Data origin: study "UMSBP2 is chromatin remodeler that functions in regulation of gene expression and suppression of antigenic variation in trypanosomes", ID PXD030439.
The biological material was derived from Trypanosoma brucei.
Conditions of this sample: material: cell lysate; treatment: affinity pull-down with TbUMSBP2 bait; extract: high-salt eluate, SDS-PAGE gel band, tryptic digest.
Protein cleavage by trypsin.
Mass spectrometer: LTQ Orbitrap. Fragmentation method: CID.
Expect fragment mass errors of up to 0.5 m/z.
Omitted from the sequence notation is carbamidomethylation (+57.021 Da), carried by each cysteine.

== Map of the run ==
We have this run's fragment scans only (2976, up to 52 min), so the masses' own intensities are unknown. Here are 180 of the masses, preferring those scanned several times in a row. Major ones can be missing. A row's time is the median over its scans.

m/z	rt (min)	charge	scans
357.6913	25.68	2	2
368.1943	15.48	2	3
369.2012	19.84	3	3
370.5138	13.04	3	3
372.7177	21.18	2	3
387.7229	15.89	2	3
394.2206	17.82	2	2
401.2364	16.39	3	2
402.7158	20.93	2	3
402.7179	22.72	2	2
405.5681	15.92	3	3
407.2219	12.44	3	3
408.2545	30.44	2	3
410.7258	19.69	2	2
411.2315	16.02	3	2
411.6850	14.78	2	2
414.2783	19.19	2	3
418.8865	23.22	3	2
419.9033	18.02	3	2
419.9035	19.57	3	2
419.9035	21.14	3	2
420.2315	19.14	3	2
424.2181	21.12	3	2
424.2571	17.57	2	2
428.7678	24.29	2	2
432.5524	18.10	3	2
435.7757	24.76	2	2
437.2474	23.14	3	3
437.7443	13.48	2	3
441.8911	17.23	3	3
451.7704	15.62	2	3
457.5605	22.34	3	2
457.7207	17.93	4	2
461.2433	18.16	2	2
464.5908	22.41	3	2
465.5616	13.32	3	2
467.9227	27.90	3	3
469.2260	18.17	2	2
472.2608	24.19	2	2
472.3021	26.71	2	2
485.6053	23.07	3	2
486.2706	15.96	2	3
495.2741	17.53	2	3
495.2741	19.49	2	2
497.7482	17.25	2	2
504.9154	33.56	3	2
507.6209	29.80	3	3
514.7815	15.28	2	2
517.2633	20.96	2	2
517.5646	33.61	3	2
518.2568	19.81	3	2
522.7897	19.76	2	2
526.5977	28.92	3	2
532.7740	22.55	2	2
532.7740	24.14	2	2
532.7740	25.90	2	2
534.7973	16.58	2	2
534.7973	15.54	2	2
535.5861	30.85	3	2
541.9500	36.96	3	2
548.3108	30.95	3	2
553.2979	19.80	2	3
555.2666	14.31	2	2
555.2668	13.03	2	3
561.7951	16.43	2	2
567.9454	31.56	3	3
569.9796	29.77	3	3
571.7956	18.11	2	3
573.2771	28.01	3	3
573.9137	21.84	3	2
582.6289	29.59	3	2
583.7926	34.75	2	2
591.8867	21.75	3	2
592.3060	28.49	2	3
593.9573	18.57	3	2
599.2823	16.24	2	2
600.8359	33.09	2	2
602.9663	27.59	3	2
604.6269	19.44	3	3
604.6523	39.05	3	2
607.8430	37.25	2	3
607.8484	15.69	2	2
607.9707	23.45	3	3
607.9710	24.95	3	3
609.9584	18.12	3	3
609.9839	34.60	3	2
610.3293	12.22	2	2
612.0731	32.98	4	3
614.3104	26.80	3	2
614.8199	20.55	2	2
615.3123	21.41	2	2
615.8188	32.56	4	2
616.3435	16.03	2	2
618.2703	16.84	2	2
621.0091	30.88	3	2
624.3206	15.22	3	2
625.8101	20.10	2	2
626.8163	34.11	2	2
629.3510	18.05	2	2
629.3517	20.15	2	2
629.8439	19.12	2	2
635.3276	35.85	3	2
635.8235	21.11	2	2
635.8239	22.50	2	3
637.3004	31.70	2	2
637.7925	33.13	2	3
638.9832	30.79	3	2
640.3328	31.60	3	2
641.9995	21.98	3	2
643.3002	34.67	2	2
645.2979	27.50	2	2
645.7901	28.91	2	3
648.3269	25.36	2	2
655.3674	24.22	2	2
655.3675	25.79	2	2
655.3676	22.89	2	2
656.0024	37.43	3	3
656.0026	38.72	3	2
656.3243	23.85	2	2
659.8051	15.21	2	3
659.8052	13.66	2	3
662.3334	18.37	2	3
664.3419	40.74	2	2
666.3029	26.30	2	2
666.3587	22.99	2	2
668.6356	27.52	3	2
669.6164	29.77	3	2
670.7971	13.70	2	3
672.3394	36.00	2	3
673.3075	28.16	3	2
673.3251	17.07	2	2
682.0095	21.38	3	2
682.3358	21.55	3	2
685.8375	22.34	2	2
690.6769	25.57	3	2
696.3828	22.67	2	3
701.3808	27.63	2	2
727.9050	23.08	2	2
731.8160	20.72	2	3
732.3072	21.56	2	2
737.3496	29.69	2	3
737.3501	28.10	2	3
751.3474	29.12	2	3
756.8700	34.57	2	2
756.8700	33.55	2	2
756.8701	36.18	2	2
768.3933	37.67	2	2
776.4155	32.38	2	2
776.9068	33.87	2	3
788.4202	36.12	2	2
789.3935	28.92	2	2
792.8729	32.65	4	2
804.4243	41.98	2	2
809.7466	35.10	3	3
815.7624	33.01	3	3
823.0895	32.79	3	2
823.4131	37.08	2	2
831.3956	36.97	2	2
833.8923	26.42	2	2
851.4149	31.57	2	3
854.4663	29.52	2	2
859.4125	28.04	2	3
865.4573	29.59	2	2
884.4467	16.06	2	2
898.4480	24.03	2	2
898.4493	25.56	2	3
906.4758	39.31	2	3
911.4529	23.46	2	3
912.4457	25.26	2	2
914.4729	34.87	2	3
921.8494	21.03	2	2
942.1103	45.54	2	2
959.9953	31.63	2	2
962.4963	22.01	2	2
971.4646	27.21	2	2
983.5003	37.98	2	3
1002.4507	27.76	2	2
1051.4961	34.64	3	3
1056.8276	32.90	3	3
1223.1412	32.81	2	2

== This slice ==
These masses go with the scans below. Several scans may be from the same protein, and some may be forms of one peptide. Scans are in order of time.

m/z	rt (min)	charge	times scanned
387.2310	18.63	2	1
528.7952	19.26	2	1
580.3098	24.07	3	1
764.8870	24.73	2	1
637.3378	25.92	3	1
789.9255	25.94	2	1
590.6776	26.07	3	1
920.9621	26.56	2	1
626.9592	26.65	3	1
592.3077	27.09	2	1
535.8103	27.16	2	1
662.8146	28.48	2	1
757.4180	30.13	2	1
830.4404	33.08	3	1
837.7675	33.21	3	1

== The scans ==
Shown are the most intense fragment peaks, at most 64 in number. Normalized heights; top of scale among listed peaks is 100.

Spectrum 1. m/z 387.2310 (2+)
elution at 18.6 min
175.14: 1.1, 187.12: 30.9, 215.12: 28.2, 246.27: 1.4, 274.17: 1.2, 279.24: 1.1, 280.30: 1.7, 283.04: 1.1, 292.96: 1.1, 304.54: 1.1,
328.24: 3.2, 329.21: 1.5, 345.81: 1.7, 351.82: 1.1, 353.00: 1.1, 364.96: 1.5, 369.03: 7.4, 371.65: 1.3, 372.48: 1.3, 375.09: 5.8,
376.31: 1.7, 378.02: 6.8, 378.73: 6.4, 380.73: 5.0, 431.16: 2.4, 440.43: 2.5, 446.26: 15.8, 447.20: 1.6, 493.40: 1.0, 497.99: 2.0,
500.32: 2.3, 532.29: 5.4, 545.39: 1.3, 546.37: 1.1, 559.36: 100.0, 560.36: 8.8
Rank 1: TIIAAER
How sure: 75%
Fragment annotation:
175.14: 1.1 n/a, 187.12: 30.9 a(2), 215.12: 28.2 b(2), 246.27: 1.4 n/a, 274.17: 1.2 n/a, 279.24: 1.1 n/a, 280.30: 1.7 n/a, 283.04: 1.1 n/a, 292.96: 1.1 n/a, 304.54: 1.1 n/a,
328.24: 3.2 b(3), 329.21: 1.5 n/a, 345.81: 1.7 n/a, 351.82: 1.1 n/a, 353.00: 1.1 n/a, 364.96: 1.5 n/a, 369.03: 7.4 n/a, 371.65: 1.3 n/a, 372.48: 1.3 n/a, 375.09: 5.8 y(3),
376.31: 1.7 n/a, 378.02: 6.8 n/a, 378.73: 6.4 n/a, 380.73: 5.0 n/a, 431.16: 2.4 n/a, 440.43: 2.5 n/a, 446.26: 15.8 y(4), 447.20: 1.6 y(4) 13C, 493.40: 1.0 n/a, 497.99: 2.0 n/a,
500.32: 2.3 n/a, 532.29: 5.4 n/a, 545.39: 1.3 n/a, 546.37: 1.1 n/a, 559.36: 100.0 y(5), 560.36: 8.8 y(5) 13C

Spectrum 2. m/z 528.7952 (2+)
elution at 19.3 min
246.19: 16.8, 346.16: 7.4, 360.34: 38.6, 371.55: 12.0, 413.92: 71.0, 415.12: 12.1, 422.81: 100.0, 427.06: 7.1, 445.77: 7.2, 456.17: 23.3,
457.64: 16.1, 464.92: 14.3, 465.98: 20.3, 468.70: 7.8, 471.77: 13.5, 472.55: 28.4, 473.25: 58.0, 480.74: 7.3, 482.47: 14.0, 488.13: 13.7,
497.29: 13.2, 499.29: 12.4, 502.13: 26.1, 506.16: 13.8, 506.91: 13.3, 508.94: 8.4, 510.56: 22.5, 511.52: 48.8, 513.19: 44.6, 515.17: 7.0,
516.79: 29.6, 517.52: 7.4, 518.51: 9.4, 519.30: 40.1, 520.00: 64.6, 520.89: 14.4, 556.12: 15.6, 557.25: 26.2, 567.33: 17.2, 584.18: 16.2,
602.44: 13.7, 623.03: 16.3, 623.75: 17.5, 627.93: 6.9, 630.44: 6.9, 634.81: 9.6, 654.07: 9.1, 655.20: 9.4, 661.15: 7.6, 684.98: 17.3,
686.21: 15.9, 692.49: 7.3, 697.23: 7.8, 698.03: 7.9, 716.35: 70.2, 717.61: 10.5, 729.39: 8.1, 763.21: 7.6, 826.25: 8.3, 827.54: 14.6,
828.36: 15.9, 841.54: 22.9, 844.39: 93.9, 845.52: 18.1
Rank 1: IVQNELNAR
How sure: 99%
Protein: Kinesin-like protein, putative (Tb11.01.2530, Q383K3)
Fragment annotation:
246.19: 16.8 y(2), 346.16: 7.4 n/a, 360.34: 38.6 y(3), 371.55: 12.0 n/a, 413.92: 71.0 n/a, 415.12: 12.1 n/a, 422.81: 100.0 y(7)++, 427.06: 7.1 n/a, 445.77: 7.2 n/a, 456.17: 23.3 n/a,
457.64: 16.1 n/a, 464.92: 14.3 n/a, 465.98: 20.3 n/a, 468.70: 7.8 n/a, 471.77: 13.5 n/a, 472.55: 28.4 n/a, 473.25: 58.0 y(4), 480.74: 7.3 n/a, 482.47: 14.0 n/a, 488.13: 13.7 n/a,
497.29: 13.2 n/a, 499.29: 12.4 n/a, 502.13: 26.1 n/a, 506.16: 13.8 n/a, 506.91: 13.3 n/a, 508.94: 8.4 n/a, 510.56: 22.5 n/a, 511.52: 48.8 n/a, 513.19: 44.6 n/a, 515.17: 7.0 n/a,
516.79: 29.6 n/a, 517.52: 7.4 n/a, 518.51: 9.4 n/a, 519.30: 40.1 n/a, 520.00: 64.6 precursor-H2O++, 520.89: 14.4 n/a, 556.12: 15.6 n/a, 557.25: 26.2 n/a, 567.33: 17.2 n/a, 584.18: 16.2 n/a,
602.44: 13.7 y(5), 623.03: 16.3 n/a, 623.75: 17.5 n/a, 627.93: 6.9 n/a, 630.44: 6.9 n/a, 634.81: 9.6 n/a, 654.07: 9.1 n/a, 655.20: 9.4 n/a, 661.15: 7.6 n/a, 684.98: 17.3 n/a,
686.21: 15.9 n/a, 692.49: 7.3 n/a, 697.23: 7.8 b(6), 698.03: 7.9 n/a, 716.35: 70.2 y(6), 717.61: 10.5 n/a, 729.39: 8.1 n/a, 763.21: 7.6 n/a, 826.25: 8.3 n/a, 827.54: 14.6 n/a,
828.36: 15.9 n/a, 841.54: 22.9 n/a, 844.39: 93.9 y(7), 845.52: 18.1 y(7) 13C

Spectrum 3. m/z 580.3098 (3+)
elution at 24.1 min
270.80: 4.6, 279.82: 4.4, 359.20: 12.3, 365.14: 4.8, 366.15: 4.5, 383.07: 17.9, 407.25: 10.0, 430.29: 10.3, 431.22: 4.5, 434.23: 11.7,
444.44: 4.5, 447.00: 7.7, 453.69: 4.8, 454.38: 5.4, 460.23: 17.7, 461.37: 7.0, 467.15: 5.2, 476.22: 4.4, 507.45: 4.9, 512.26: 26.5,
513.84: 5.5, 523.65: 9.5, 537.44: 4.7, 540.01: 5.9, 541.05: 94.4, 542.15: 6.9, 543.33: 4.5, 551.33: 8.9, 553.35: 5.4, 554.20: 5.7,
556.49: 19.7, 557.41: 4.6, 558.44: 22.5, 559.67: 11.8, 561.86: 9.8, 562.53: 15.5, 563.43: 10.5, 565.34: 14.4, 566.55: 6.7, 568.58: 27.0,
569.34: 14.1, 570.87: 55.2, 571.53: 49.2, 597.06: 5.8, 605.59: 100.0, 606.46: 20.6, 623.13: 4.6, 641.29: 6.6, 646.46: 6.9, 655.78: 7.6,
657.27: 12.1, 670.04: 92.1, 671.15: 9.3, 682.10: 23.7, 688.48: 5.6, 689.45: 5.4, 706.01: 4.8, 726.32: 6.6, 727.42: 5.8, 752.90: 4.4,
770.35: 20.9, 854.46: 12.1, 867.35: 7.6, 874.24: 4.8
Rank 1: EASLEEGRPLVQASPR
How sure: 99%
Protein: GAF domain-containing protein (Tb05.30H13.220, Q57VD8)
Fragment annotation:
270.80: 4.6 n/a, 279.82: 4.4 n/a, 359.20: 12.3 y(3), 365.14: 4.8 n/a, 366.15: 4.5 n/a, 383.07: 17.9 n/a, 407.25: 10.0 n/a, 430.29: 10.3 y(4), 431.22: 4.5 n/a, 434.23: 11.7 y(8)++,
444.44: 4.5 n/a, 447.00: 7.7 n/a, 453.69: 4.8 n/a, 454.38: 5.4 n/a, 460.23: 17.7 n/a, 461.37: 7.0 n/a, 467.15: 5.2 n/a, 476.22: 4.4 n/a, 507.45: 4.9 n/a, 512.26: 26.5 y(9)++ or b(5)-H2O,
513.84: 5.5 n/a, 523.65: 9.5 n/a, 537.44: 4.7 n/a, 540.01: 5.9 n/a, 541.05: 94.4 y(10)++, 542.15: 6.9 n/a, 543.33: 4.5 n/a, 551.33: 8.9 n/a, 553.35: 5.4 n/a, 554.20: 5.7 n/a,
556.49: 19.7 n/a, 557.41: 4.6 n/a, 558.44: 22.5 y(5), 559.67: 11.8 n/a, 561.86: 9.8 n/a, 562.53: 15.5 n/a, 563.43: 10.5 n/a, 565.34: 14.4 n/a, 566.55: 6.7 n/a, 568.58: 27.0 n/a,
569.34: 14.1 n/a, 570.87: 55.2 n/a, 571.53: 49.2 n/a, 597.06: 5.8 n/a, 605.59: 100.0 y(11)++, 606.46: 20.6 n/a, 623.13: 4.6 n/a, 641.29: 6.6 b(6)-H2O, 646.46: 6.9 n/a, 655.78: 7.6 n/a,
657.27: 12.1 y(6), 670.04: 92.1 y(12)++, 671.15: 9.3 n/a, 682.10: 23.7 b(13)-H2O++, 688.48: 5.6 n/a, 689.45: 5.4 n/a, 706.01: 4.8 n/a, 726.32: 6.6 n/a, 727.42: 5.8 n/a, 752.90: 4.4 n/a,
770.35: 20.9 y(7), 854.46: 12.1 n/a, 867.35: 7.6 y(8), 874.24: 4.8 n/a

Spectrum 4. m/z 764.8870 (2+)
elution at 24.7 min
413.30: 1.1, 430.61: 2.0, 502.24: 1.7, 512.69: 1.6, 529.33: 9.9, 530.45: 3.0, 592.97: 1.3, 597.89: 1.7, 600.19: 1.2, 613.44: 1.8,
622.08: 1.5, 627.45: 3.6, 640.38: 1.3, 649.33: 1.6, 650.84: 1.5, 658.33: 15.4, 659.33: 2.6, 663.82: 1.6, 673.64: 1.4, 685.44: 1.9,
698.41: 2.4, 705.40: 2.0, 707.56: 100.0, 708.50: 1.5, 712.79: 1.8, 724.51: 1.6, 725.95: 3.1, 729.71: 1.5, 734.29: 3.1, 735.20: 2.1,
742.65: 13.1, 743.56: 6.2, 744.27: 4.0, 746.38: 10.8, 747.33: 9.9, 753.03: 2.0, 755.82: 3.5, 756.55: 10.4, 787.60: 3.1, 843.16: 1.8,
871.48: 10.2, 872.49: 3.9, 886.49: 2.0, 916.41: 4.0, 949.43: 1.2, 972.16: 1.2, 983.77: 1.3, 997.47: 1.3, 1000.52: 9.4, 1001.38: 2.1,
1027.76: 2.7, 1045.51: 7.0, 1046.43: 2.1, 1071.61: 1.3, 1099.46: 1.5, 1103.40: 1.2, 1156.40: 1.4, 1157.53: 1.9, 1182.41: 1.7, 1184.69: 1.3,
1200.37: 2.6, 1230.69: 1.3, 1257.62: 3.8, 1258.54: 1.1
Rank 1: DVLREEEEVTGPR
How sure: 99%
Protein: Microtubule-associated protein 2 (Tb10.v4.0052, Q4FKN8)
Fragment annotation:
413.30: 1.1 n/a, 430.61: 2.0 n/a, 502.24: 1.7 n/a, 512.69: 1.6 n/a, 529.33: 9.9 y(5), 530.45: 3.0 y(5) 13C, 592.97: 1.3 n/a, 597.89: 1.7 n/a, 600.19: 1.2 n/a, 613.44: 1.8 n/a,
622.08: 1.5 n/a, 627.45: 3.6 n/a, 640.38: 1.3 n/a, 649.33: 1.6 n/a, 650.84: 1.5 n/a, 658.33: 15.4 y(6), 659.33: 2.6 y(6) 13C, 663.82: 1.6 n/a, 673.64: 1.4 n/a, 685.44: 1.9 n/a,
698.41: 2.4 y(12)-H2O++, 705.40: 2.0 n/a, 707.56: 100.0 y(12)++, 708.50: 1.5 n/a, 712.79: 1.8 n/a, 724.51: 1.6 n/a, 725.95: 3.1 n/a, 729.71: 1.5 n/a, 734.29: 3.1 n/a, 735.20: 2.1 n/a,
742.65: 13.1 n/a, 743.56: 6.2 n/a, 744.27: 4.0 n/a, 746.38: 10.8 n/a, 747.33: 9.9 n/a, 753.03: 2.0 n/a, 755.82: 3.5 precursor-H2O++, 756.55: 10.4 n/a, 787.60: 3.1 n/a, 843.16: 1.8 n/a,
871.48: 10.2 b(7), 872.49: 3.9 b(7) 13C, 886.49: 2.0 n/a, 916.41: 4.0 y(8), 949.43: 1.2 n/a, 972.16: 1.2 n/a, 983.77: 1.3 n/a, 997.47: 1.3 n/a, 1000.52: 9.4 b(8), 1001.38: 2.1 b(8) 13C,
1027.76: 2.7 n/a, 1045.51: 7.0 y(9), 1046.43: 2.1 y(9) 13C, 1071.61: 1.3 n/a, 1099.46: 1.5 n/a, 1103.40: 1.2 n/a, 1156.40: 1.4 n/a, 1157.53: 1.9 n/a, 1182.41: 1.7 n/a, 1184.69: 1.3 n/a,
1200.37: 2.6 n/a, 1230.69: 1.3 n/a, 1257.62: 3.8 b(11), 1258.54: 1.1 b(11) 13C

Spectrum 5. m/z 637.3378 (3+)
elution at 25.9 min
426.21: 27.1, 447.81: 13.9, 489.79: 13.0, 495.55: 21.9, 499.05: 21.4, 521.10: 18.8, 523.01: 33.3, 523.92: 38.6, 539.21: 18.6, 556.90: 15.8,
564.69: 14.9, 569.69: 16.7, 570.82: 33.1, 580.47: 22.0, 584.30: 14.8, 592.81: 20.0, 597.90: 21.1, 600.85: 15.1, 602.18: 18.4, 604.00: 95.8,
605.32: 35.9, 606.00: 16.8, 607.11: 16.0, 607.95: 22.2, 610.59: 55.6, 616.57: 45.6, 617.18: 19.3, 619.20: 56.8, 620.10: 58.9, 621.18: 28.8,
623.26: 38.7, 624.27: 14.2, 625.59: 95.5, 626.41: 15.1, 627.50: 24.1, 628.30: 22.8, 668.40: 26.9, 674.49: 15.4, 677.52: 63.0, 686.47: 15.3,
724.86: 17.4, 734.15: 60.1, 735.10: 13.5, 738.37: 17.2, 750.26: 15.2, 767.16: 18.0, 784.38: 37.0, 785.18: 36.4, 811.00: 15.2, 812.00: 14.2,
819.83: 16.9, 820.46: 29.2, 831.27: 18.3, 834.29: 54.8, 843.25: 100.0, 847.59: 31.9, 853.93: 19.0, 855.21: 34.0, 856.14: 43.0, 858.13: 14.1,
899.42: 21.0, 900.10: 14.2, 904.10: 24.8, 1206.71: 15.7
Rank 1: LSAATIM(+15.99)PLSNHAVQGQR
How sure: 99%
Protein: GAF domain-containing protein (Tb05.30H13.220, Q57VD8)
Fragment annotation:
426.21: 27.1 b(5)-H2O, 447.81: 13.9 n/a, 489.79: 13.0 y(13)+++ or y(9)-H2O++, 495.55: 21.9 n/a, 499.05: 21.4 y(9)++, 521.10: 18.8 n/a, 523.01: 33.3 n/a, 523.92: 38.6 n/a, 539.21: 18.6 n/a, 556.90: 15.8 n/a,
564.69: 14.9 n/a, 569.69: 16.7 n/a, 570.82: 33.1 y(16)+++, 580.47: 22.0 n/a, 584.30: 14.8 n/a, 592.81: 20.0 n/a, 597.90: 21.1 n/a, 600.85: 15.1 n/a, 602.18: 18.4 n/a, 604.00: 95.8 y(11)++,
605.32: 35.9 n/a, 606.00: 16.8 n/a, 607.11: 16.0 n/a, 607.95: 22.2 n/a, 610.59: 55.6 n/a, 616.57: 45.6 n/a, 617.18: 19.3 n/a, 619.20: 56.8 n/a, 620.10: 58.9 n/a, 621.18: 28.8 n/a,
623.26: 38.7 n/a, 624.27: 14.2 n/a, 625.59: 95.5 n/a, 626.41: 15.1 n/a, 627.50: 24.1 n/a, 628.30: 22.8 n/a, 668.40: 26.9 n/a, 674.49: 15.4 n/a, 677.52: 63.0 y(12)++, 686.47: 15.3 n/a,
724.86: 17.4 n/a, 734.15: 60.1 y(13)++, 735.10: 13.5 n/a, 738.37: 17.2 n/a, 750.26: 15.2 n/a, 767.16: 18.0 n/a, 784.38: 37.0 y(14)++, 785.18: 36.4 n/a, 811.00: 15.2 n/a, 812.00: 14.2 n/a,
819.83: 16.9 y(15)++, 820.46: 29.2 n/a, 831.27: 18.3 n/a, 834.29: 54.8 n/a, 843.25: 100.0 n/a, 847.59: 31.9 n/a, 853.93: 19.0 n/a, 855.21: 34.0 y(16)++, 856.14: 43.0 n/a, 858.13: 14.1 n/a,
899.42: 21.0 y(17)++, 900.10: 14.2 n/a, 904.10: 24.8 n/a, 1206.71: 15.7 y(11)

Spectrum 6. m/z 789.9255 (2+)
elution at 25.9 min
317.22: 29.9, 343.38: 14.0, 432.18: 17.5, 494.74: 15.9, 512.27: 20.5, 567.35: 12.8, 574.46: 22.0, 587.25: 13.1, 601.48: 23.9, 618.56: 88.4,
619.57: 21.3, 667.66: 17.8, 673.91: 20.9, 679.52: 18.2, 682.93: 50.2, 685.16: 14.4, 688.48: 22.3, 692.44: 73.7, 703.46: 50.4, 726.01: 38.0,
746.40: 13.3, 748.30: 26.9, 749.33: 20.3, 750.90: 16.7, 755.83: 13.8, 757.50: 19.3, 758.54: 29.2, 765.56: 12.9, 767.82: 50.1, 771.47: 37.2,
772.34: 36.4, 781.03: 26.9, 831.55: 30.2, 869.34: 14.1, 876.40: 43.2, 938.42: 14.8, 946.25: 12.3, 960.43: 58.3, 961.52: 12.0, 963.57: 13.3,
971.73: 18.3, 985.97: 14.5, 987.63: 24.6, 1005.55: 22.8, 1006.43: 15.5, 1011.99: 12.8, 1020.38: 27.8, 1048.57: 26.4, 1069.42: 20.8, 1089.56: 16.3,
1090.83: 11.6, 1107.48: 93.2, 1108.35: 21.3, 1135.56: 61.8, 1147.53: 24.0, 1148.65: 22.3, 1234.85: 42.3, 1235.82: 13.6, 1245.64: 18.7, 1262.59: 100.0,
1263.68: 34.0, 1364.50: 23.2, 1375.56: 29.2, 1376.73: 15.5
Rank 1: TIEKFEKEAADIGK
How sure: 99%
Protein: Elongation factor 1-alpha 1 (TEF1, P86934)
Fragment annotation:
317.22: 29.9 y(3), 343.38: 14.0 n/a, 432.18: 17.5 y(4), 494.74: 15.9 n/a, 512.27: 20.5 n/a, 567.35: 12.8 n/a, 574.46: 22.0 n/a, 587.25: 13.1 n/a, 601.48: 23.9 n/a, 618.56: 88.4 y(11)++,
619.57: 21.3 n/a, 667.66: 17.8 n/a, 673.91: 20.9 n/a, 679.52: 18.2 n/a, 682.93: 50.2 y(12)++, 685.16: 14.4 n/a, 688.48: 22.3 b(12)++, 692.44: 73.7 n/a, 703.46: 50.4 y(7), 726.01: 38.0 n/a,
746.40: 13.3 n/a, 748.30: 26.9 b(6), 749.33: 20.3 n/a, 750.90: 16.7 n/a, 755.83: 13.8 n/a, 757.50: 19.3 n/a, 758.54: 29.2 n/a, 765.56: 12.9 n/a, 767.82: 50.1 n/a, 771.47: 37.2 n/a,
772.34: 36.4 n/a, 781.03: 26.9 precursor-H2O++, 831.55: 30.2 y(8), 869.34: 14.1 n/a, 876.40: 43.2 b(7), 938.42: 14.8 n/a, 946.25: 12.3 n/a, 960.43: 58.3 y(9), 961.52: 12.0 y(9) 13C, 963.57: 13.3 n/a,
971.73: 18.3 n/a, 985.97: 14.5 n/a, 987.63: 24.6 n/a, 1005.55: 22.8 b(8), 1006.43: 15.5 b(8) 13C, 1011.99: 12.8 n/a, 1020.38: 27.8 n/a, 1048.57: 26.4 n/a, 1069.42: 20.8 n/a, 1089.56: 16.3 n/a,
1090.83: 11.6 n/a, 1107.48: 93.2 y(10), 1108.35: 21.3 y(10) 13C, 1135.56: 61.8 n/a, 1147.53: 24.0 b(10), 1148.65: 22.3 n/a, 1234.85: 42.3 n/a, 1235.82: 13.6 n/a, 1245.64: 18.7 n/a, 1262.59: 100.0 b(11),
1263.68: 34.0 b(11) 13C, 1364.50: 23.2 y(12), 1375.56: 29.2 b(12), 1376.73: 15.5 b(12) 13C

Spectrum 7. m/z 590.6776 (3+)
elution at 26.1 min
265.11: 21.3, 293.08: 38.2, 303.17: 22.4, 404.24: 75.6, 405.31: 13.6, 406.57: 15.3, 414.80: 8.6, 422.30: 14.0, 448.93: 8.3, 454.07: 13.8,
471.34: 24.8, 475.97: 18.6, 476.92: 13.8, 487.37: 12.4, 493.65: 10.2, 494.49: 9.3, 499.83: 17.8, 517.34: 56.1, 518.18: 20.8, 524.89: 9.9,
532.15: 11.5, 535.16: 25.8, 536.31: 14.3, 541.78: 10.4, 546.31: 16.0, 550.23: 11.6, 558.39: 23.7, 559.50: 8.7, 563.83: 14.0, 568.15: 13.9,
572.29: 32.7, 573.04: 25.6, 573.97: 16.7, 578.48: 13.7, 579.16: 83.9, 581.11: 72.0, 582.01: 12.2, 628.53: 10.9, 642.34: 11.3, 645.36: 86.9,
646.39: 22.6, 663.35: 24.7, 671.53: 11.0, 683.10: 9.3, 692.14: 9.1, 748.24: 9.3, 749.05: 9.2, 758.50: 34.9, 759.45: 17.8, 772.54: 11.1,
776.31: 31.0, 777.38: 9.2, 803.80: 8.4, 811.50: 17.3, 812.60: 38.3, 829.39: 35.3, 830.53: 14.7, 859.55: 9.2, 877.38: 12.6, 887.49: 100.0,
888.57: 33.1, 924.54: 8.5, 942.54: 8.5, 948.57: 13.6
Rank 1: KKEANEQLGTIAVLQK
How sure: 99%
Protein: Elongation factor, putative (Tb11.03.0940, Q387N2)
Fragment annotation:
265.11: 21.3 n/a, 293.08: 38.2 n/a, 303.17: 22.4 n/a, 404.24: 75.6 n/a, 405.31: 13.6 n/a, 406.57: 15.3 n/a, 414.80: 8.6 n/a, 422.30: 14.0 n/a, 448.93: 8.3 n/a, 454.07: 13.8 n/a,
471.34: 24.8 b(8)++, 475.97: 18.6 n/a, 476.92: 13.8 n/a, 487.37: 12.4 y(4), 493.65: 10.2 n/a, 494.49: 9.3 n/a, 499.83: 17.8 b(9)++, 517.34: 56.1 n/a, 518.18: 20.8 n/a, 524.89: 9.9 n/a,
532.15: 11.5 n/a, 535.16: 25.8 n/a, 536.31: 14.3 n/a, 541.78: 10.4 n/a, 546.31: 16.0 n/a, 550.23: 11.6 b(10)++, 558.39: 23.7 y(5), 559.50: 8.7 y(5) 13C, 563.83: 14.0 n/a, 568.15: 13.9 n/a,
572.29: 32.7 n/a, 573.04: 25.6 n/a, 573.97: 16.7 n/a, 578.48: 13.7 n/a, 579.16: 83.9 n/a, 581.11: 72.0 n/a, 582.01: 12.2 n/a, 628.53: 10.9 n/a, 642.34: 11.3 b(12)++, 645.36: 86.9 n/a,
646.39: 22.6 n/a, 663.35: 24.7 n/a, 671.53: 11.0 y(6), 683.10: 9.3 n/a, 692.14: 9.1 b(13)++, 748.24: 9.3 n/a, 749.05: 9.2 n/a, 758.50: 34.9 n/a, 759.45: 17.8 n/a, 772.54: 11.1 y(7),
776.31: 31.0 n/a, 777.38: 9.2 n/a, 803.80: 8.4 n/a, 811.50: 17.3 n/a, 812.60: 38.3 b(15)++, 829.39: 35.3 y(8), 830.53: 14.7 y(8) 13C, 859.55: 9.2 n/a, 877.38: 12.6 n/a, 887.49: 100.0 n/a,
888.57: 33.1 n/a, 924.54: 8.5 n/a, 942.54: 8.5 y(9), 948.57: 13.6 n/a

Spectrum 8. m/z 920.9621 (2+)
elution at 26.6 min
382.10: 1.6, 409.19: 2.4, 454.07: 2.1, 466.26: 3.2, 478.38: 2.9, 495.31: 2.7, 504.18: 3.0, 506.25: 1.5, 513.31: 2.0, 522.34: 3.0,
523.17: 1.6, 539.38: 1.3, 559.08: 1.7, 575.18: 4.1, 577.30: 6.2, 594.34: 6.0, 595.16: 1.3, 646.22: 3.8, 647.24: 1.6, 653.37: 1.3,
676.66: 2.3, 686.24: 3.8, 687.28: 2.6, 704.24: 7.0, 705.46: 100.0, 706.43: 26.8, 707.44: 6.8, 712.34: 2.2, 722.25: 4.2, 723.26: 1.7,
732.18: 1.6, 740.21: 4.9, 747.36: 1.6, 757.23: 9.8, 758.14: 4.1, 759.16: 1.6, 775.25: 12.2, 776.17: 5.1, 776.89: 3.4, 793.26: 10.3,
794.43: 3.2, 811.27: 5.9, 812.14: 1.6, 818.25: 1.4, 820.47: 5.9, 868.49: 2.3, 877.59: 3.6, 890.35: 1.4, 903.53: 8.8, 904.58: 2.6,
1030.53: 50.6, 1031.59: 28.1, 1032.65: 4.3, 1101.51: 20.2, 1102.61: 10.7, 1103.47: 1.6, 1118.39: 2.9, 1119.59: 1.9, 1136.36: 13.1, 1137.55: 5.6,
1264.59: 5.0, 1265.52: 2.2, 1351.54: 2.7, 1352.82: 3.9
Rank 1: STTAESYAPIDPAAYKR
How sure: 99%
Protein: Microtubule-associated protein 2 (Tb10.v4.0052, Q4FKN8)
Fragment annotation:
382.10: 1.6 n/a, 409.19: 2.4 n/a, 454.07: 2.1 n/a, 466.26: 3.2 y(3), 478.38: 2.9 n/a, 495.31: 2.7 n/a, 504.18: 3.0 n/a, 506.25: 1.5 n/a, 513.31: 2.0 n/a, 522.34: 3.0 n/a,
523.17: 1.6 n/a, 539.38: 1.3 n/a, 559.08: 1.7 n/a, 575.18: 4.1 n/a, 577.30: 6.2 b(6), 594.34: 6.0 n/a, 595.16: 1.3 n/a, 646.22: 3.8 n/a, 647.24: 1.6 n/a, 653.37: 1.3 n/a,
676.66: 2.3 n/a, 686.24: 3.8 n/a, 687.28: 2.6 n/a, 704.24: 7.0 n/a, 705.46: 100.0 y(6), 706.43: 26.8 y(6) 13C, 707.44: 6.8 n/a, 712.34: 2.2 a(7), 722.25: 4.2 b(7)-H2O, 723.26: 1.7 b(7)-H2O 13C,
732.18: 1.6 n/a, 740.21: 4.9 b(7), 747.36: 1.6 n/a, 757.23: 9.8 n/a, 758.14: 4.1 n/a, 759.16: 1.6 n/a, 775.25: 12.2 n/a, 776.17: 5.1 n/a, 776.89: 3.4 n/a, 793.26: 10.3 b(8)-H2O,
794.43: 3.2 b(8)-H2O 13C, 811.27: 5.9 b(8), 812.14: 1.6 b(8) 13C, 818.25: 1.4 n/a, 820.47: 5.9 y(7), 868.49: 2.3 n/a, 877.59: 3.6 n/a, 890.35: 1.4 b(9)-H2O, 903.53: 8.8 n/a, 904.58: 2.6 n/a,
1030.53: 50.6 y(9), 1031.59: 28.1 y(9) 13C, 1032.65: 4.3 n/a, 1101.51: 20.2 y(10), 1102.61: 10.7 y(10) 13C, 1103.47: 1.6 n/a, 1118.39: 2.9 b(11)-H2O, 1119.59: 1.9 b(11)-H2O 13C, 1136.36: 13.1 b(11), 1137.55: 5.6 b(11) 13C,
1264.59: 5.0 y(11), 1265.52: 2.2 y(11) 13C, 1351.54: 2.7 y(12), 1352.82: 3.9 n/a

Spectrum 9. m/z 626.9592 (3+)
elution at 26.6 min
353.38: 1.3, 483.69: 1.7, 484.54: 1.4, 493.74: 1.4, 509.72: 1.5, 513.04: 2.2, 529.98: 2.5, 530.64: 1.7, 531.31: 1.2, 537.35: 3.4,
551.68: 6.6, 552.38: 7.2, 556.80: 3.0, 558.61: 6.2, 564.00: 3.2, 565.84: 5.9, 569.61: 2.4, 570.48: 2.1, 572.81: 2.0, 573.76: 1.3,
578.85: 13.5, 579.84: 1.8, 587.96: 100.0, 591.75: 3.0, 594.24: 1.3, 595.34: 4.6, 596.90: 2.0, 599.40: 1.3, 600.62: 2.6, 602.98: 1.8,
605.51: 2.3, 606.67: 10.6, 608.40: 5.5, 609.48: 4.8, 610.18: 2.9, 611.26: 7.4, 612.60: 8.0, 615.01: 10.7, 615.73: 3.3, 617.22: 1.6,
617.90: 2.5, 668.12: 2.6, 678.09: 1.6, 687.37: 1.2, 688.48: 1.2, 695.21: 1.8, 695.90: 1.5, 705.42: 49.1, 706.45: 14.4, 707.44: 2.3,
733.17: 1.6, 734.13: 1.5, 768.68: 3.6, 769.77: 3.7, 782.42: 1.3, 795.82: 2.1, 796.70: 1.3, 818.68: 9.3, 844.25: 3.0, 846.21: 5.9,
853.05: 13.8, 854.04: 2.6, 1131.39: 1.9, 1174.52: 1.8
Rank 1: STTAESYAPIDPAAYKR, carrying a calcium ion in place of two protons (+37.947 Da) at an undetermined site
How sure: 90%
Protein: Microtubule-associated protein 2 (Tb10.v4.0052, Q4FKN8)
Fragment annotation:
353.38: 1.3 n/a, 483.69: 1.7 n/a, 484.54: 1.4 n/a, 493.74: 1.4 n/a, 509.72: 1.5 n/a, 513.04: 2.2 n/a, 529.98: 2.5 n/a, 530.64: 1.7 n/a, 531.31: 1.2 n/a, 537.35: 3.4 y(4),
551.68: 6.6 n/a, 552.38: 7.2 n/a, 556.80: 3.0 n/a, 558.61: 6.2 n/a, 564.00: 3.2 n/a, 565.84: 5.9 n/a, 569.61: 2.4 n/a, 570.48: 2.1 n/a, 572.81: 2.0 n/a, 573.76: 1.3 n/a,
578.85: 13.5 b(11)-H2O++, 579.84: 1.8 n/a, 587.96: 100.0 b(11)++, 591.75: 3.0 n/a, 594.24: 1.3 n/a, 595.34: 4.6 n/a, 596.90: 2.0 n/a, 599.40: 1.3 n/a, 600.62: 2.6 n/a, 602.98: 1.8 n/a,
605.51: 2.3 n/a, 606.67: 10.6 n/a, 608.40: 5.5 y(5), 609.48: 4.8 n/a, 610.18: 2.9 n/a, 611.26: 7.4 n/a, 612.60: 8.0 n/a, 615.01: 10.7 b(6), 615.73: 3.3 n/a, 617.22: 1.6 n/a,
617.90: 2.5 n/a, 668.12: 2.6 n/a, 678.09: 1.6 n/a, 687.37: 1.2 n/a, 688.48: 1.2 n/a, 695.21: 1.8 n/a, 695.90: 1.5 n/a, 705.42: 49.1 y(6), 706.45: 14.4 y(6) 13C, 707.44: 2.3 n/a,
733.17: 1.6 n/a, 734.13: 1.5 n/a, 768.68: 3.6 n/a, 769.77: 3.7 n/a, 782.42: 1.3 n/a, 795.82: 2.1 n/a, 796.70: 1.3 n/a, 818.68: 9.3 n/a, 844.25: 3.0 n/a, 846.21: 5.9 y(15)++,
853.05: 13.8 b(16)++, 854.04: 2.6 n/a, 1131.39: 1.9 n/a, 1174.52: 1.8 n/a

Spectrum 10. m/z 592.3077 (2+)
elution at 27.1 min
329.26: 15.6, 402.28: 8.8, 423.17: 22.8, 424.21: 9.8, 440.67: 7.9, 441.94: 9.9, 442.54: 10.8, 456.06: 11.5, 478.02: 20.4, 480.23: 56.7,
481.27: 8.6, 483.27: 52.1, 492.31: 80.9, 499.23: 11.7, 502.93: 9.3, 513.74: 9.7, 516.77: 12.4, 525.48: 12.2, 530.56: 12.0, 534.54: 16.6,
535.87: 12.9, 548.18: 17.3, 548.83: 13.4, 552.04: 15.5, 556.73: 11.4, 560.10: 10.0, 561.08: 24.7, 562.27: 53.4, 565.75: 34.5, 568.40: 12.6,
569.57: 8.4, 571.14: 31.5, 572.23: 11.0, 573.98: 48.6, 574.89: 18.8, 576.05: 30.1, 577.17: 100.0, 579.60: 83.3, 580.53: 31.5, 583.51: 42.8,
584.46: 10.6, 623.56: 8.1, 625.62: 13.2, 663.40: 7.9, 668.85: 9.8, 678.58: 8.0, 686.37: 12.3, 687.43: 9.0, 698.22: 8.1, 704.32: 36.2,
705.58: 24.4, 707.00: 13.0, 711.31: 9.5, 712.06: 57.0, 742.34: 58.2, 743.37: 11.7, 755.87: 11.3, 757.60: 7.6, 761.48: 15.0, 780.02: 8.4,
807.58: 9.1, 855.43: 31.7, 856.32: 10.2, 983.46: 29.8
Rank 1: SIQLYVGM(+15.99)EK
How sure: 99%
Protein: Elongation factor, putative (Tb11.03.0940, Q387N2)
Fragment annotation:
329.26: 15.6 b(3), 402.28: 8.8 n/a, 423.17: 22.8 y(3), 424.21: 9.8 n/a, 440.67: 7.9 n/a, 441.94: 9.9 n/a, 442.54: 10.8 n/a, 456.06: 11.5 n/a, 478.02: 20.4 n/a, 480.23: 56.7 y(4),
481.27: 8.6 y(4) 13C, 483.27: 52.1 n/a, 492.31: 80.9 y(8)++, 499.23: 11.7 n/a, 502.93: 9.3 n/a, 513.74: 9.7 n/a, 516.77: 12.4 n/a, 525.48: 12.2 n/a, 530.56: 12.0 n/a, 534.54: 16.6 n/a,
535.87: 12.9 n/a, 548.18: 17.3 n/a, 548.83: 13.4 y(9)++, 552.04: 15.5 n/a, 556.73: 11.4 n/a, 560.10: 10.0 n/a, 561.08: 24.7 n/a, 562.27: 53.4 n/a, 565.75: 34.5 n/a, 568.40: 12.6 n/a,
569.57: 8.4 n/a, 571.14: 31.5 n/a, 572.23: 11.0 n/a, 573.98: 48.6 n/a, 574.89: 18.8 n/a, 576.05: 30.1 n/a, 577.17: 100.0 n/a, 579.60: 83.3 n/a, 580.53: 31.5 n/a, 583.51: 42.8 precursor-H2O++,
584.46: 10.6 n/a, 623.56: 8.1 n/a, 625.62: 13.2 n/a, 663.40: 7.9 n/a, 668.85: 9.8 n/a, 678.58: 8.0 n/a, 686.37: 12.3 b(6)-H2O, 687.43: 9.0 n/a, 698.22: 8.1 n/a, 704.32: 36.2 b(6),
705.58: 24.4 n/a, 707.00: 13.0 n/a, 711.31: 9.5 n/a, 712.06: 57.0 n/a, 742.34: 58.2 y(6), 743.37: 11.7 n/a, 755.87: 11.3 n/a, 757.60: 7.6 n/a, 761.48: 15.0 b(7), 780.02: 8.4 n/a,
807.58: 9.1 n/a, 855.43: 31.7 y(7), 856.32: 10.2 y(7) 13C, 983.46: 29.8 y(8)

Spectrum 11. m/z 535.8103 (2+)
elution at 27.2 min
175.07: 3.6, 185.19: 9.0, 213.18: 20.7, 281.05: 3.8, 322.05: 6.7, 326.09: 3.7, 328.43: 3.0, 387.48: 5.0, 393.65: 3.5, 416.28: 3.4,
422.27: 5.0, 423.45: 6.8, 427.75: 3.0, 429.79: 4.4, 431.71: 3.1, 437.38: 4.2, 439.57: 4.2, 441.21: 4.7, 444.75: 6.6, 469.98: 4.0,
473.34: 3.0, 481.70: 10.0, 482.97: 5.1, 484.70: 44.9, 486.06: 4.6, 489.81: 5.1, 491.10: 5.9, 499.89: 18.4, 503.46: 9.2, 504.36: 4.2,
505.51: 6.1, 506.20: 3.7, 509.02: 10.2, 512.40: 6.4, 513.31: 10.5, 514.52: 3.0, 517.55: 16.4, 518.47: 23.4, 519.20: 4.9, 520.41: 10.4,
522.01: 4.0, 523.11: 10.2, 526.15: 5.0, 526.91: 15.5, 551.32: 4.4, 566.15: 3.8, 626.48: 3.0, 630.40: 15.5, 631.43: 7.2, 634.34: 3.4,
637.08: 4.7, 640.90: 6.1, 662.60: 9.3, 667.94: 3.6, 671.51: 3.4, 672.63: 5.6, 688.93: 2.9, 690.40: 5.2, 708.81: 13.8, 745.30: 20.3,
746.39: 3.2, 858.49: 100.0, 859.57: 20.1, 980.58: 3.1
Rank 1: LVLDPVEGTK
How sure: 90%
Protein: Kinesin-like protein, putative (Tb11.01.2530, Q383K3)
Fragment annotation:
175.07: 3.6 n/a, 185.19: 9.0 a(2), 213.18: 20.7 b(2), 281.05: 3.8 n/a, 322.05: 6.7 n/a, 326.09: 3.7 n/a, 328.43: 3.0 n/a, 387.48: 5.0 n/a, 393.65: 3.5 n/a, 416.28: 3.4 y(4)-H2O,
422.27: 5.0 n/a, 423.45: 6.8 n/a, 427.75: 3.0 n/a, 429.79: 4.4 n/a, 431.71: 3.1 n/a, 437.38: 4.2 n/a, 439.57: 4.2 n/a, 441.21: 4.7 b(4), 444.75: 6.6 n/a, 469.98: 4.0 n/a,
473.34: 3.0 n/a, 481.70: 10.0 n/a, 482.97: 5.1 n/a, 484.70: 44.9 n/a, 486.06: 4.6 n/a, 489.81: 5.1 n/a, 491.10: 5.9 n/a, 499.89: 18.4 n/a, 503.46: 9.2 n/a, 504.36: 4.2 n/a,
505.51: 6.1 n/a, 506.20: 3.7 n/a, 509.02: 10.2 n/a, 512.40: 6.4 n/a, 513.31: 10.5 n/a, 514.52: 3.0 n/a, 517.55: 16.4 n/a, 518.47: 23.4 n/a, 519.20: 4.9 n/a, 520.41: 10.4 b(5)-H2O,
522.01: 4.0 n/a, 523.11: 10.2 n/a, 526.15: 5.0 n/a, 526.91: 15.5 precursor-H2O++, 551.32: 4.4 n/a, 566.15: 3.8 n/a, 626.48: 3.0 n/a, 630.40: 15.5 y(6), 631.43: 7.2 y(6) 13C, 634.34: 3.4 n/a,
637.08: 4.7 n/a, 640.90: 6.1 n/a, 662.60: 9.3 n/a, 667.94: 3.6 n/a, 671.51: 3.4 n/a, 672.63: 5.6 n/a, 688.93: 2.9 n/a, 690.40: 5.2 n/a, 708.81: 13.8 n/a, 745.30: 20.3 y(7),
746.39: 3.2 y(7) 13C, 858.49: 100.0 y(8), 859.57: 20.1 y(8) 13C, 980.58: 3.1 n/a

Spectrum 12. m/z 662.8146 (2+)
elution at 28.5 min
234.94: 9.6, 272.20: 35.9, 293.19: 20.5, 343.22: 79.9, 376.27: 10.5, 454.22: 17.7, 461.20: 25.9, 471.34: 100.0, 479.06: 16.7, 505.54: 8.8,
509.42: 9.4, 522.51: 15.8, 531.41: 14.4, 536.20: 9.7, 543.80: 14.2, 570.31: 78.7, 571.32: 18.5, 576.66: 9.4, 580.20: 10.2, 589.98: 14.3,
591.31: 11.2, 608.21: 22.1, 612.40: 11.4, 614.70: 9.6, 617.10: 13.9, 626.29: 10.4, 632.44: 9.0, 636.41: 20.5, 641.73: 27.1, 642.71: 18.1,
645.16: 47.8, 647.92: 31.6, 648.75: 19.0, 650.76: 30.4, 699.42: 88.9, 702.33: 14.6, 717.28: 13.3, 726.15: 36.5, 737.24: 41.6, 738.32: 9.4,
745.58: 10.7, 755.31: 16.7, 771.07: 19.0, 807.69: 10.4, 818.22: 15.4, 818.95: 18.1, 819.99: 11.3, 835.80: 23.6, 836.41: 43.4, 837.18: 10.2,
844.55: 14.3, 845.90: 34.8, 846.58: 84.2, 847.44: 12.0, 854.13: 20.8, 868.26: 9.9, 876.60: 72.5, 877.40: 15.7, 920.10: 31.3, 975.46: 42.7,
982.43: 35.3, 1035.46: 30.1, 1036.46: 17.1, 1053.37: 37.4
Rank 1: EGYEFEVQAPR
How sure: 99%
Protein: Elongation factor, putative (Tb11.03.0940, Q387N2)
Fragment annotation:
234.94: 9.6 n/a, 272.20: 35.9 y(2), 293.19: 20.5 n/a, 343.22: 79.9 y(3), 376.27: 10.5 n/a, 454.22: 17.7 y(4)-NH3, 461.20: 25.9 b(4)-H2O, 471.34: 100.0 y(4), 479.06: 16.7 b(4), 505.54: 8.8 n/a,
509.42: 9.4 n/a, 522.51: 15.8 n/a, 531.41: 14.4 n/a, 536.20: 9.7 n/a, 543.80: 14.2 n/a, 570.31: 78.7 y(5), 571.32: 18.5 y(5) 13C, 576.66: 9.4 n/a, 580.20: 10.2 n/a, 589.98: 14.3 n/a,
591.31: 11.2 n/a, 608.21: 22.1 b(5)-H2O, 612.40: 11.4 n/a, 614.70: 9.6 n/a, 617.10: 13.9 n/a, 626.29: 10.4 b(5), 632.44: 9.0 n/a, 636.41: 20.5 n/a, 641.73: 27.1 n/a, 642.71: 18.1 n/a,
645.16: 47.8 n/a, 647.92: 31.6 n/a, 648.75: 19.0 n/a, 650.76: 30.4 n/a, 699.42: 88.9 y(6), 702.33: 14.6 n/a, 717.28: 13.3 n/a, 726.15: 36.5 n/a, 737.24: 41.6 b(6)-H2O, 738.32: 9.4 b(6)-H2O 13C,
745.58: 10.7 n/a, 755.31: 16.7 b(6), 771.07: 19.0 n/a, 807.69: 10.4 n/a, 818.22: 15.4 n/a, 818.95: 18.1 n/a, 819.99: 11.3 n/a, 835.80: 23.6 n/a, 836.41: 43.4 n/a, 837.18: 10.2 n/a,
844.55: 14.3 n/a, 845.90: 34.8 n/a, 846.58: 84.2 y(7), 847.44: 12.0 y(7) 13C, 854.13: 20.8 n/a, 868.26: 9.9 n/a, 876.60: 72.5 n/a, 877.40: 15.7 n/a, 920.10: 31.3 n/a, 975.46: 42.7 y(8),
982.43: 35.3 b(8), 1035.46: 30.1 b(9)-H2O, 1036.46: 17.1 n/a, 1053.37: 37.4 b(9)

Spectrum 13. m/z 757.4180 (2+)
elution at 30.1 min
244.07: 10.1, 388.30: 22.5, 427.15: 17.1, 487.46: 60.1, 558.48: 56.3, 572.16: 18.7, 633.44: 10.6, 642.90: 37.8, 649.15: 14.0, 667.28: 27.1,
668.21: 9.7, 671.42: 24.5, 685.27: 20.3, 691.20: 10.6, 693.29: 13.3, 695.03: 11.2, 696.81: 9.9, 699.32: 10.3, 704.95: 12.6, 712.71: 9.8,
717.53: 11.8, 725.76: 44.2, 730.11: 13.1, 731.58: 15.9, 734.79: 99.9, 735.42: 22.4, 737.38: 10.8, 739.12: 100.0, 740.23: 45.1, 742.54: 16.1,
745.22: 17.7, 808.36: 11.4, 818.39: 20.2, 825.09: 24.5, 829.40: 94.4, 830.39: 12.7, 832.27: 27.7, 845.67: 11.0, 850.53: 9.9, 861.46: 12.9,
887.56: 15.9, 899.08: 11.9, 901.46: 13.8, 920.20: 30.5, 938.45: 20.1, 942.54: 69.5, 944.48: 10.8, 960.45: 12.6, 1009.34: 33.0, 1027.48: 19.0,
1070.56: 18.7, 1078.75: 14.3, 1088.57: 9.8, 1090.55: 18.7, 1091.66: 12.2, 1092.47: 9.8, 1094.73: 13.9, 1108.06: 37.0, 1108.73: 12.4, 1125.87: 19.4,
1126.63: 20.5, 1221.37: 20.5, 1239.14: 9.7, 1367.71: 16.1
Against scan 7, the neutral mass is about 256.19 Da lighter. Recurring here: that scan's y(4), y(5), y(6), y(8) and y(9).
Rank 1: EANEQLGTIAVLQK
How sure: 99%
Protein: Elongation factor, putative (Tb11.03.0940, Q387N2)
Fragment annotation:
244.07: 10.1 n/a, 388.30: 22.5 y(3), 427.15: 17.1 b(4)-NH3, 487.46: 60.1 y(4), 558.48: 56.3 y(5), 572.16: 18.7 b(5), 633.44: 10.6 n/a, 642.90: 37.8 n/a, 649.15: 14.0 n/a, 667.28: 27.1 b(6)-H2O,
668.21: 9.7 n/a, 671.42: 24.5 y(6), 685.27: 20.3 b(6), 691.20: 10.6 n/a, 693.29: 13.3 n/a, 695.03: 11.2 n/a, 696.81: 9.9 n/a, 699.32: 10.3 n/a, 704.95: 12.6 n/a, 712.71: 9.8 n/a,
717.53: 11.8 n/a, 725.76: 44.2 n/a, 730.11: 13.1 n/a, 731.58: 15.9 n/a, 734.79: 99.9 n/a, 735.42: 22.4 n/a, 737.38: 10.8 n/a, 739.12: 100.0 n/a, 740.23: 45.1 n/a, 742.54: 16.1 n/a,
745.22: 17.7 n/a, 808.36: 11.4 n/a, 818.39: 20.2 n/a, 825.09: 24.5 n/a, 829.40: 94.4 y(8), 830.39: 12.7 y(8) 13C, 832.27: 27.7 n/a, 845.67: 11.0 n/a, 850.53: 9.9 n/a, 861.46: 12.9 n/a,
887.56: 15.9 n/a, 899.08: 11.9 n/a, 901.46: 13.8 n/a, 920.20: 30.5 n/a, 938.45: 20.1 b(9)-H2O, 942.54: 69.5 y(9), 944.48: 10.8 n/a, 960.45: 12.6 n/a, 1009.34: 33.0 b(10)-H2O, 1027.48: 19.0 b(10),
1070.56: 18.7 y(10), 1078.75: 14.3 n/a, 1088.57: 9.8 n/a, 1090.55: 18.7 n/a, 1091.66: 12.2 n/a, 1092.47: 9.8 n/a, 1094.73: 13.9 n/a, 1108.06: 37.0 n/a, 1108.73: 12.4 n/a, 1125.87: 19.4 n/a,
1126.63: 20.5 b(11), 1221.37: 20.5 n/a, 1239.14: 9.7 n/a, 1367.71: 16.1 b(13)

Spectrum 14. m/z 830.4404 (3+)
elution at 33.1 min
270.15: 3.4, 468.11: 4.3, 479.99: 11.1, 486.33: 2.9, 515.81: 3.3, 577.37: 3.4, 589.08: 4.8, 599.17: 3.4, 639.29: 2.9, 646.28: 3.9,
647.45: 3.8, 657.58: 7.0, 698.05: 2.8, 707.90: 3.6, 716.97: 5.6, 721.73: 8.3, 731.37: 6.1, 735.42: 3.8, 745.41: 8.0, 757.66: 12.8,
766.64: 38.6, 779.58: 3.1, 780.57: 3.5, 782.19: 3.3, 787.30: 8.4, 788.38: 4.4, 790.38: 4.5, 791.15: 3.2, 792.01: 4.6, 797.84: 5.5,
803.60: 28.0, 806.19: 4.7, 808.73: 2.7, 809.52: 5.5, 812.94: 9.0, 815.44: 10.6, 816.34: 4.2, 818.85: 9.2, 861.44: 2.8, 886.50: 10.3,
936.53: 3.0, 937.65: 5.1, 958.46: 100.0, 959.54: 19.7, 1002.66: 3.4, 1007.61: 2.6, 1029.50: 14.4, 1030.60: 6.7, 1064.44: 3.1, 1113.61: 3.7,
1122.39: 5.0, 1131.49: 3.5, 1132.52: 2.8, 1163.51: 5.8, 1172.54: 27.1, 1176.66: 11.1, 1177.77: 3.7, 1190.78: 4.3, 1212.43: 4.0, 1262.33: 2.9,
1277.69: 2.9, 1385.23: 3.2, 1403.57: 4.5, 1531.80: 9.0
Rank 1: VETGVMKPGDVVTFAPANVTTEVK
How sure: 99%
Protein: Elongation factor 1-alpha 1 (TEF1, P86934)
Fragment annotation:
270.15: 3.4 n/a, 468.11: 4.3 n/a, 479.99: 11.1 y(9)++, 486.33: 2.9 b(5), 515.81: 3.3 n/a, 577.37: 3.4 y(5), 589.08: 4.8 n/a, 599.17: 3.4 n/a, 639.29: 2.9 y(12)++, 646.28: 3.9 n/a,
647.45: 3.8 n/a, 657.58: 7.0 b(13)++, 698.05: 2.8 n/a, 707.90: 3.6 n/a, 716.97: 5.6 n/a, 721.73: 8.3 n/a, 731.37: 6.1 n/a, 735.42: 3.8 n/a, 745.41: 8.0 b(7), 757.66: 12.8 b(15)-H2O++,
766.64: 38.6 b(15)++, 779.58: 3.1 n/a, 780.57: 3.5 n/a, 782.19: 3.3 n/a, 787.30: 8.4 y(15)-H2O++ or y(15)-NH3++, 788.38: 4.4 n/a, 790.38: 4.5 y(7), 791.15: 3.2 n/a, 792.01: 4.6 n/a, 797.84: 5.5 n/a,
803.60: 28.0 n/a, 806.19: 4.7 n/a, 808.73: 2.7 n/a, 809.52: 5.5 n/a, 812.94: 9.0 n/a, 815.44: 10.6 n/a, 816.34: 4.2 n/a, 818.85: 9.2 n/a, 861.44: 2.8 y(8), 886.50: 10.3 n/a,
936.53: 3.0 n/a, 937.65: 5.1 n/a, 958.46: 100.0 y(9), 959.54: 19.7 y(9) 13C, 1002.66: 3.4 y(19)++, 1007.61: 2.6 b(20)++, 1029.50: 14.4 y(10), 1030.60: 6.7 y(10) 13C, 1064.44: 3.1 n/a, 1113.61: 3.7 b(11),
1122.39: 5.0 n/a, 1131.49: 3.5 n/a, 1132.52: 2.8 n/a, 1163.51: 5.8 n/a, 1172.54: 27.1 b(23)++, 1176.66: 11.1 y(11), 1177.77: 3.7 y(11) 13C, 1190.78: 4.3 n/a, 1212.43: 4.0 n/a, 1262.33: 2.9 n/a,
1277.69: 2.9 y(12), 1385.23: 3.2 n/a, 1403.57: 4.5 n/a, 1531.80: 9.0 b(15)

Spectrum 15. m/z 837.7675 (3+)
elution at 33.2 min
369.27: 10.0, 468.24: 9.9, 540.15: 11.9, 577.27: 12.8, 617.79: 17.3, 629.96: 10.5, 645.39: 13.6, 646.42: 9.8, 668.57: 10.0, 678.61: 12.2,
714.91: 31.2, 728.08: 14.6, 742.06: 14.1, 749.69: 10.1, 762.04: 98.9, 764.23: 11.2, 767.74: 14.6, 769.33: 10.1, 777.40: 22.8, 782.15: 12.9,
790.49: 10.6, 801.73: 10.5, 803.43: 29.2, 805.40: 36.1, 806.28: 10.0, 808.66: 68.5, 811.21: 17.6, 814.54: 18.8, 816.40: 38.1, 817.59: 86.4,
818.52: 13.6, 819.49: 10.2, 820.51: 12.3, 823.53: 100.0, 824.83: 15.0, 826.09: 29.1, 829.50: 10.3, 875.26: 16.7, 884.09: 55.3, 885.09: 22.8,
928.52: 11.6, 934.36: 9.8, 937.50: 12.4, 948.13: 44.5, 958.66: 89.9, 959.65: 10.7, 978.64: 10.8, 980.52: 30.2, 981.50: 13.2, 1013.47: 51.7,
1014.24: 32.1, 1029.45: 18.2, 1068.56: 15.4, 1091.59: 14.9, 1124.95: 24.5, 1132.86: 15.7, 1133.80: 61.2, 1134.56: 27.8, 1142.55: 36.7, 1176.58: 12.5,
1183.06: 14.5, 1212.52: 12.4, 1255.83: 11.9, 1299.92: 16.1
Rank 1: unassigned

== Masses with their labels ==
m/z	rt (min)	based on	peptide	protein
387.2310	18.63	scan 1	TIIAAER (uncertain)	-
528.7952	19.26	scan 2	IVQNELNAR	Kinesin-like protein, putative (Q383K3)
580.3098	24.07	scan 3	EASLEEGRPLVQASPR	Tb05.30H13.220
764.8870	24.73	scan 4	DVLREEEEVTGPR	Microtubule-associated protein 2 (Q4FKN8)
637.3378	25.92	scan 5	LSAATIM(+15.99)PLSNHAVQGQR	Tb05.30H13.220
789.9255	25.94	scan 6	TIEKFEKEAADIGK	TEF1
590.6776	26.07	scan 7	KKEANEQLGTIAVLQK	Elongation factor, putative (Q387N2)
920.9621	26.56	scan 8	STTAESYAPIDPAAYKR	Microtubule-associated protein 2 (Q4FKN8)
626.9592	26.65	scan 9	STTAESYAPIDPAAYKR with a calcium ion in place of two protons (+37.947 Da); the site is not settled	Microtubule-associated protein 2 (Q4FKN8)
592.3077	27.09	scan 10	SIQLYVGM(+15.99)EK	Elongation factor, putative (Q387N2)
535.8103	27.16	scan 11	LVLDPVEGTK	Kinesin-like protein, putative (Q383K3)
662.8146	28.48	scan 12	EGYEFEVQAPR	Elongation factor, putative (Q387N2)
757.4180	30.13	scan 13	EANEQLGTIAVLQK	Elongation factor, putative (Q387N2)
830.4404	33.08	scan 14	VETGVMKPGDVVTFAPANVTTEVK	TEF1
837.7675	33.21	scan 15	unassigned	-

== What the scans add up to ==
- Scans 2 and 11: 2 peptides of Kinesin-like protein, putative (Tb11.01.2530, Q383K3). These scans cover residues 189-198 and 380-388 of its 617 residues.
- Scans 3 and 5: 2 peptides of GAF domain-containing protein (Tb05.30H13.220, Q57VD8). These scans cover residues 268-301 of its 576 residues.
- Scans 4, 8 and 9: 2 peptides of Microtubule-associated protein 2 (Tb10.v4.0052, Q4FKN8). These scans cover residues 2231-2260 of its 4880 residues.
- Scans 6 and 14: 2 peptides of Elongation factor 1-alpha 1 (TEF1, P86934). These scans cover residues 38-51 and 255-278 of its 449 residues.
- Scans 7, 10, 12 and 13: 4 peptides of Elongation factor, putative (Tb11.03.0940, Q387N2). These scans cover residues 289-298, 362-377 and 419-429 of its 653 residues.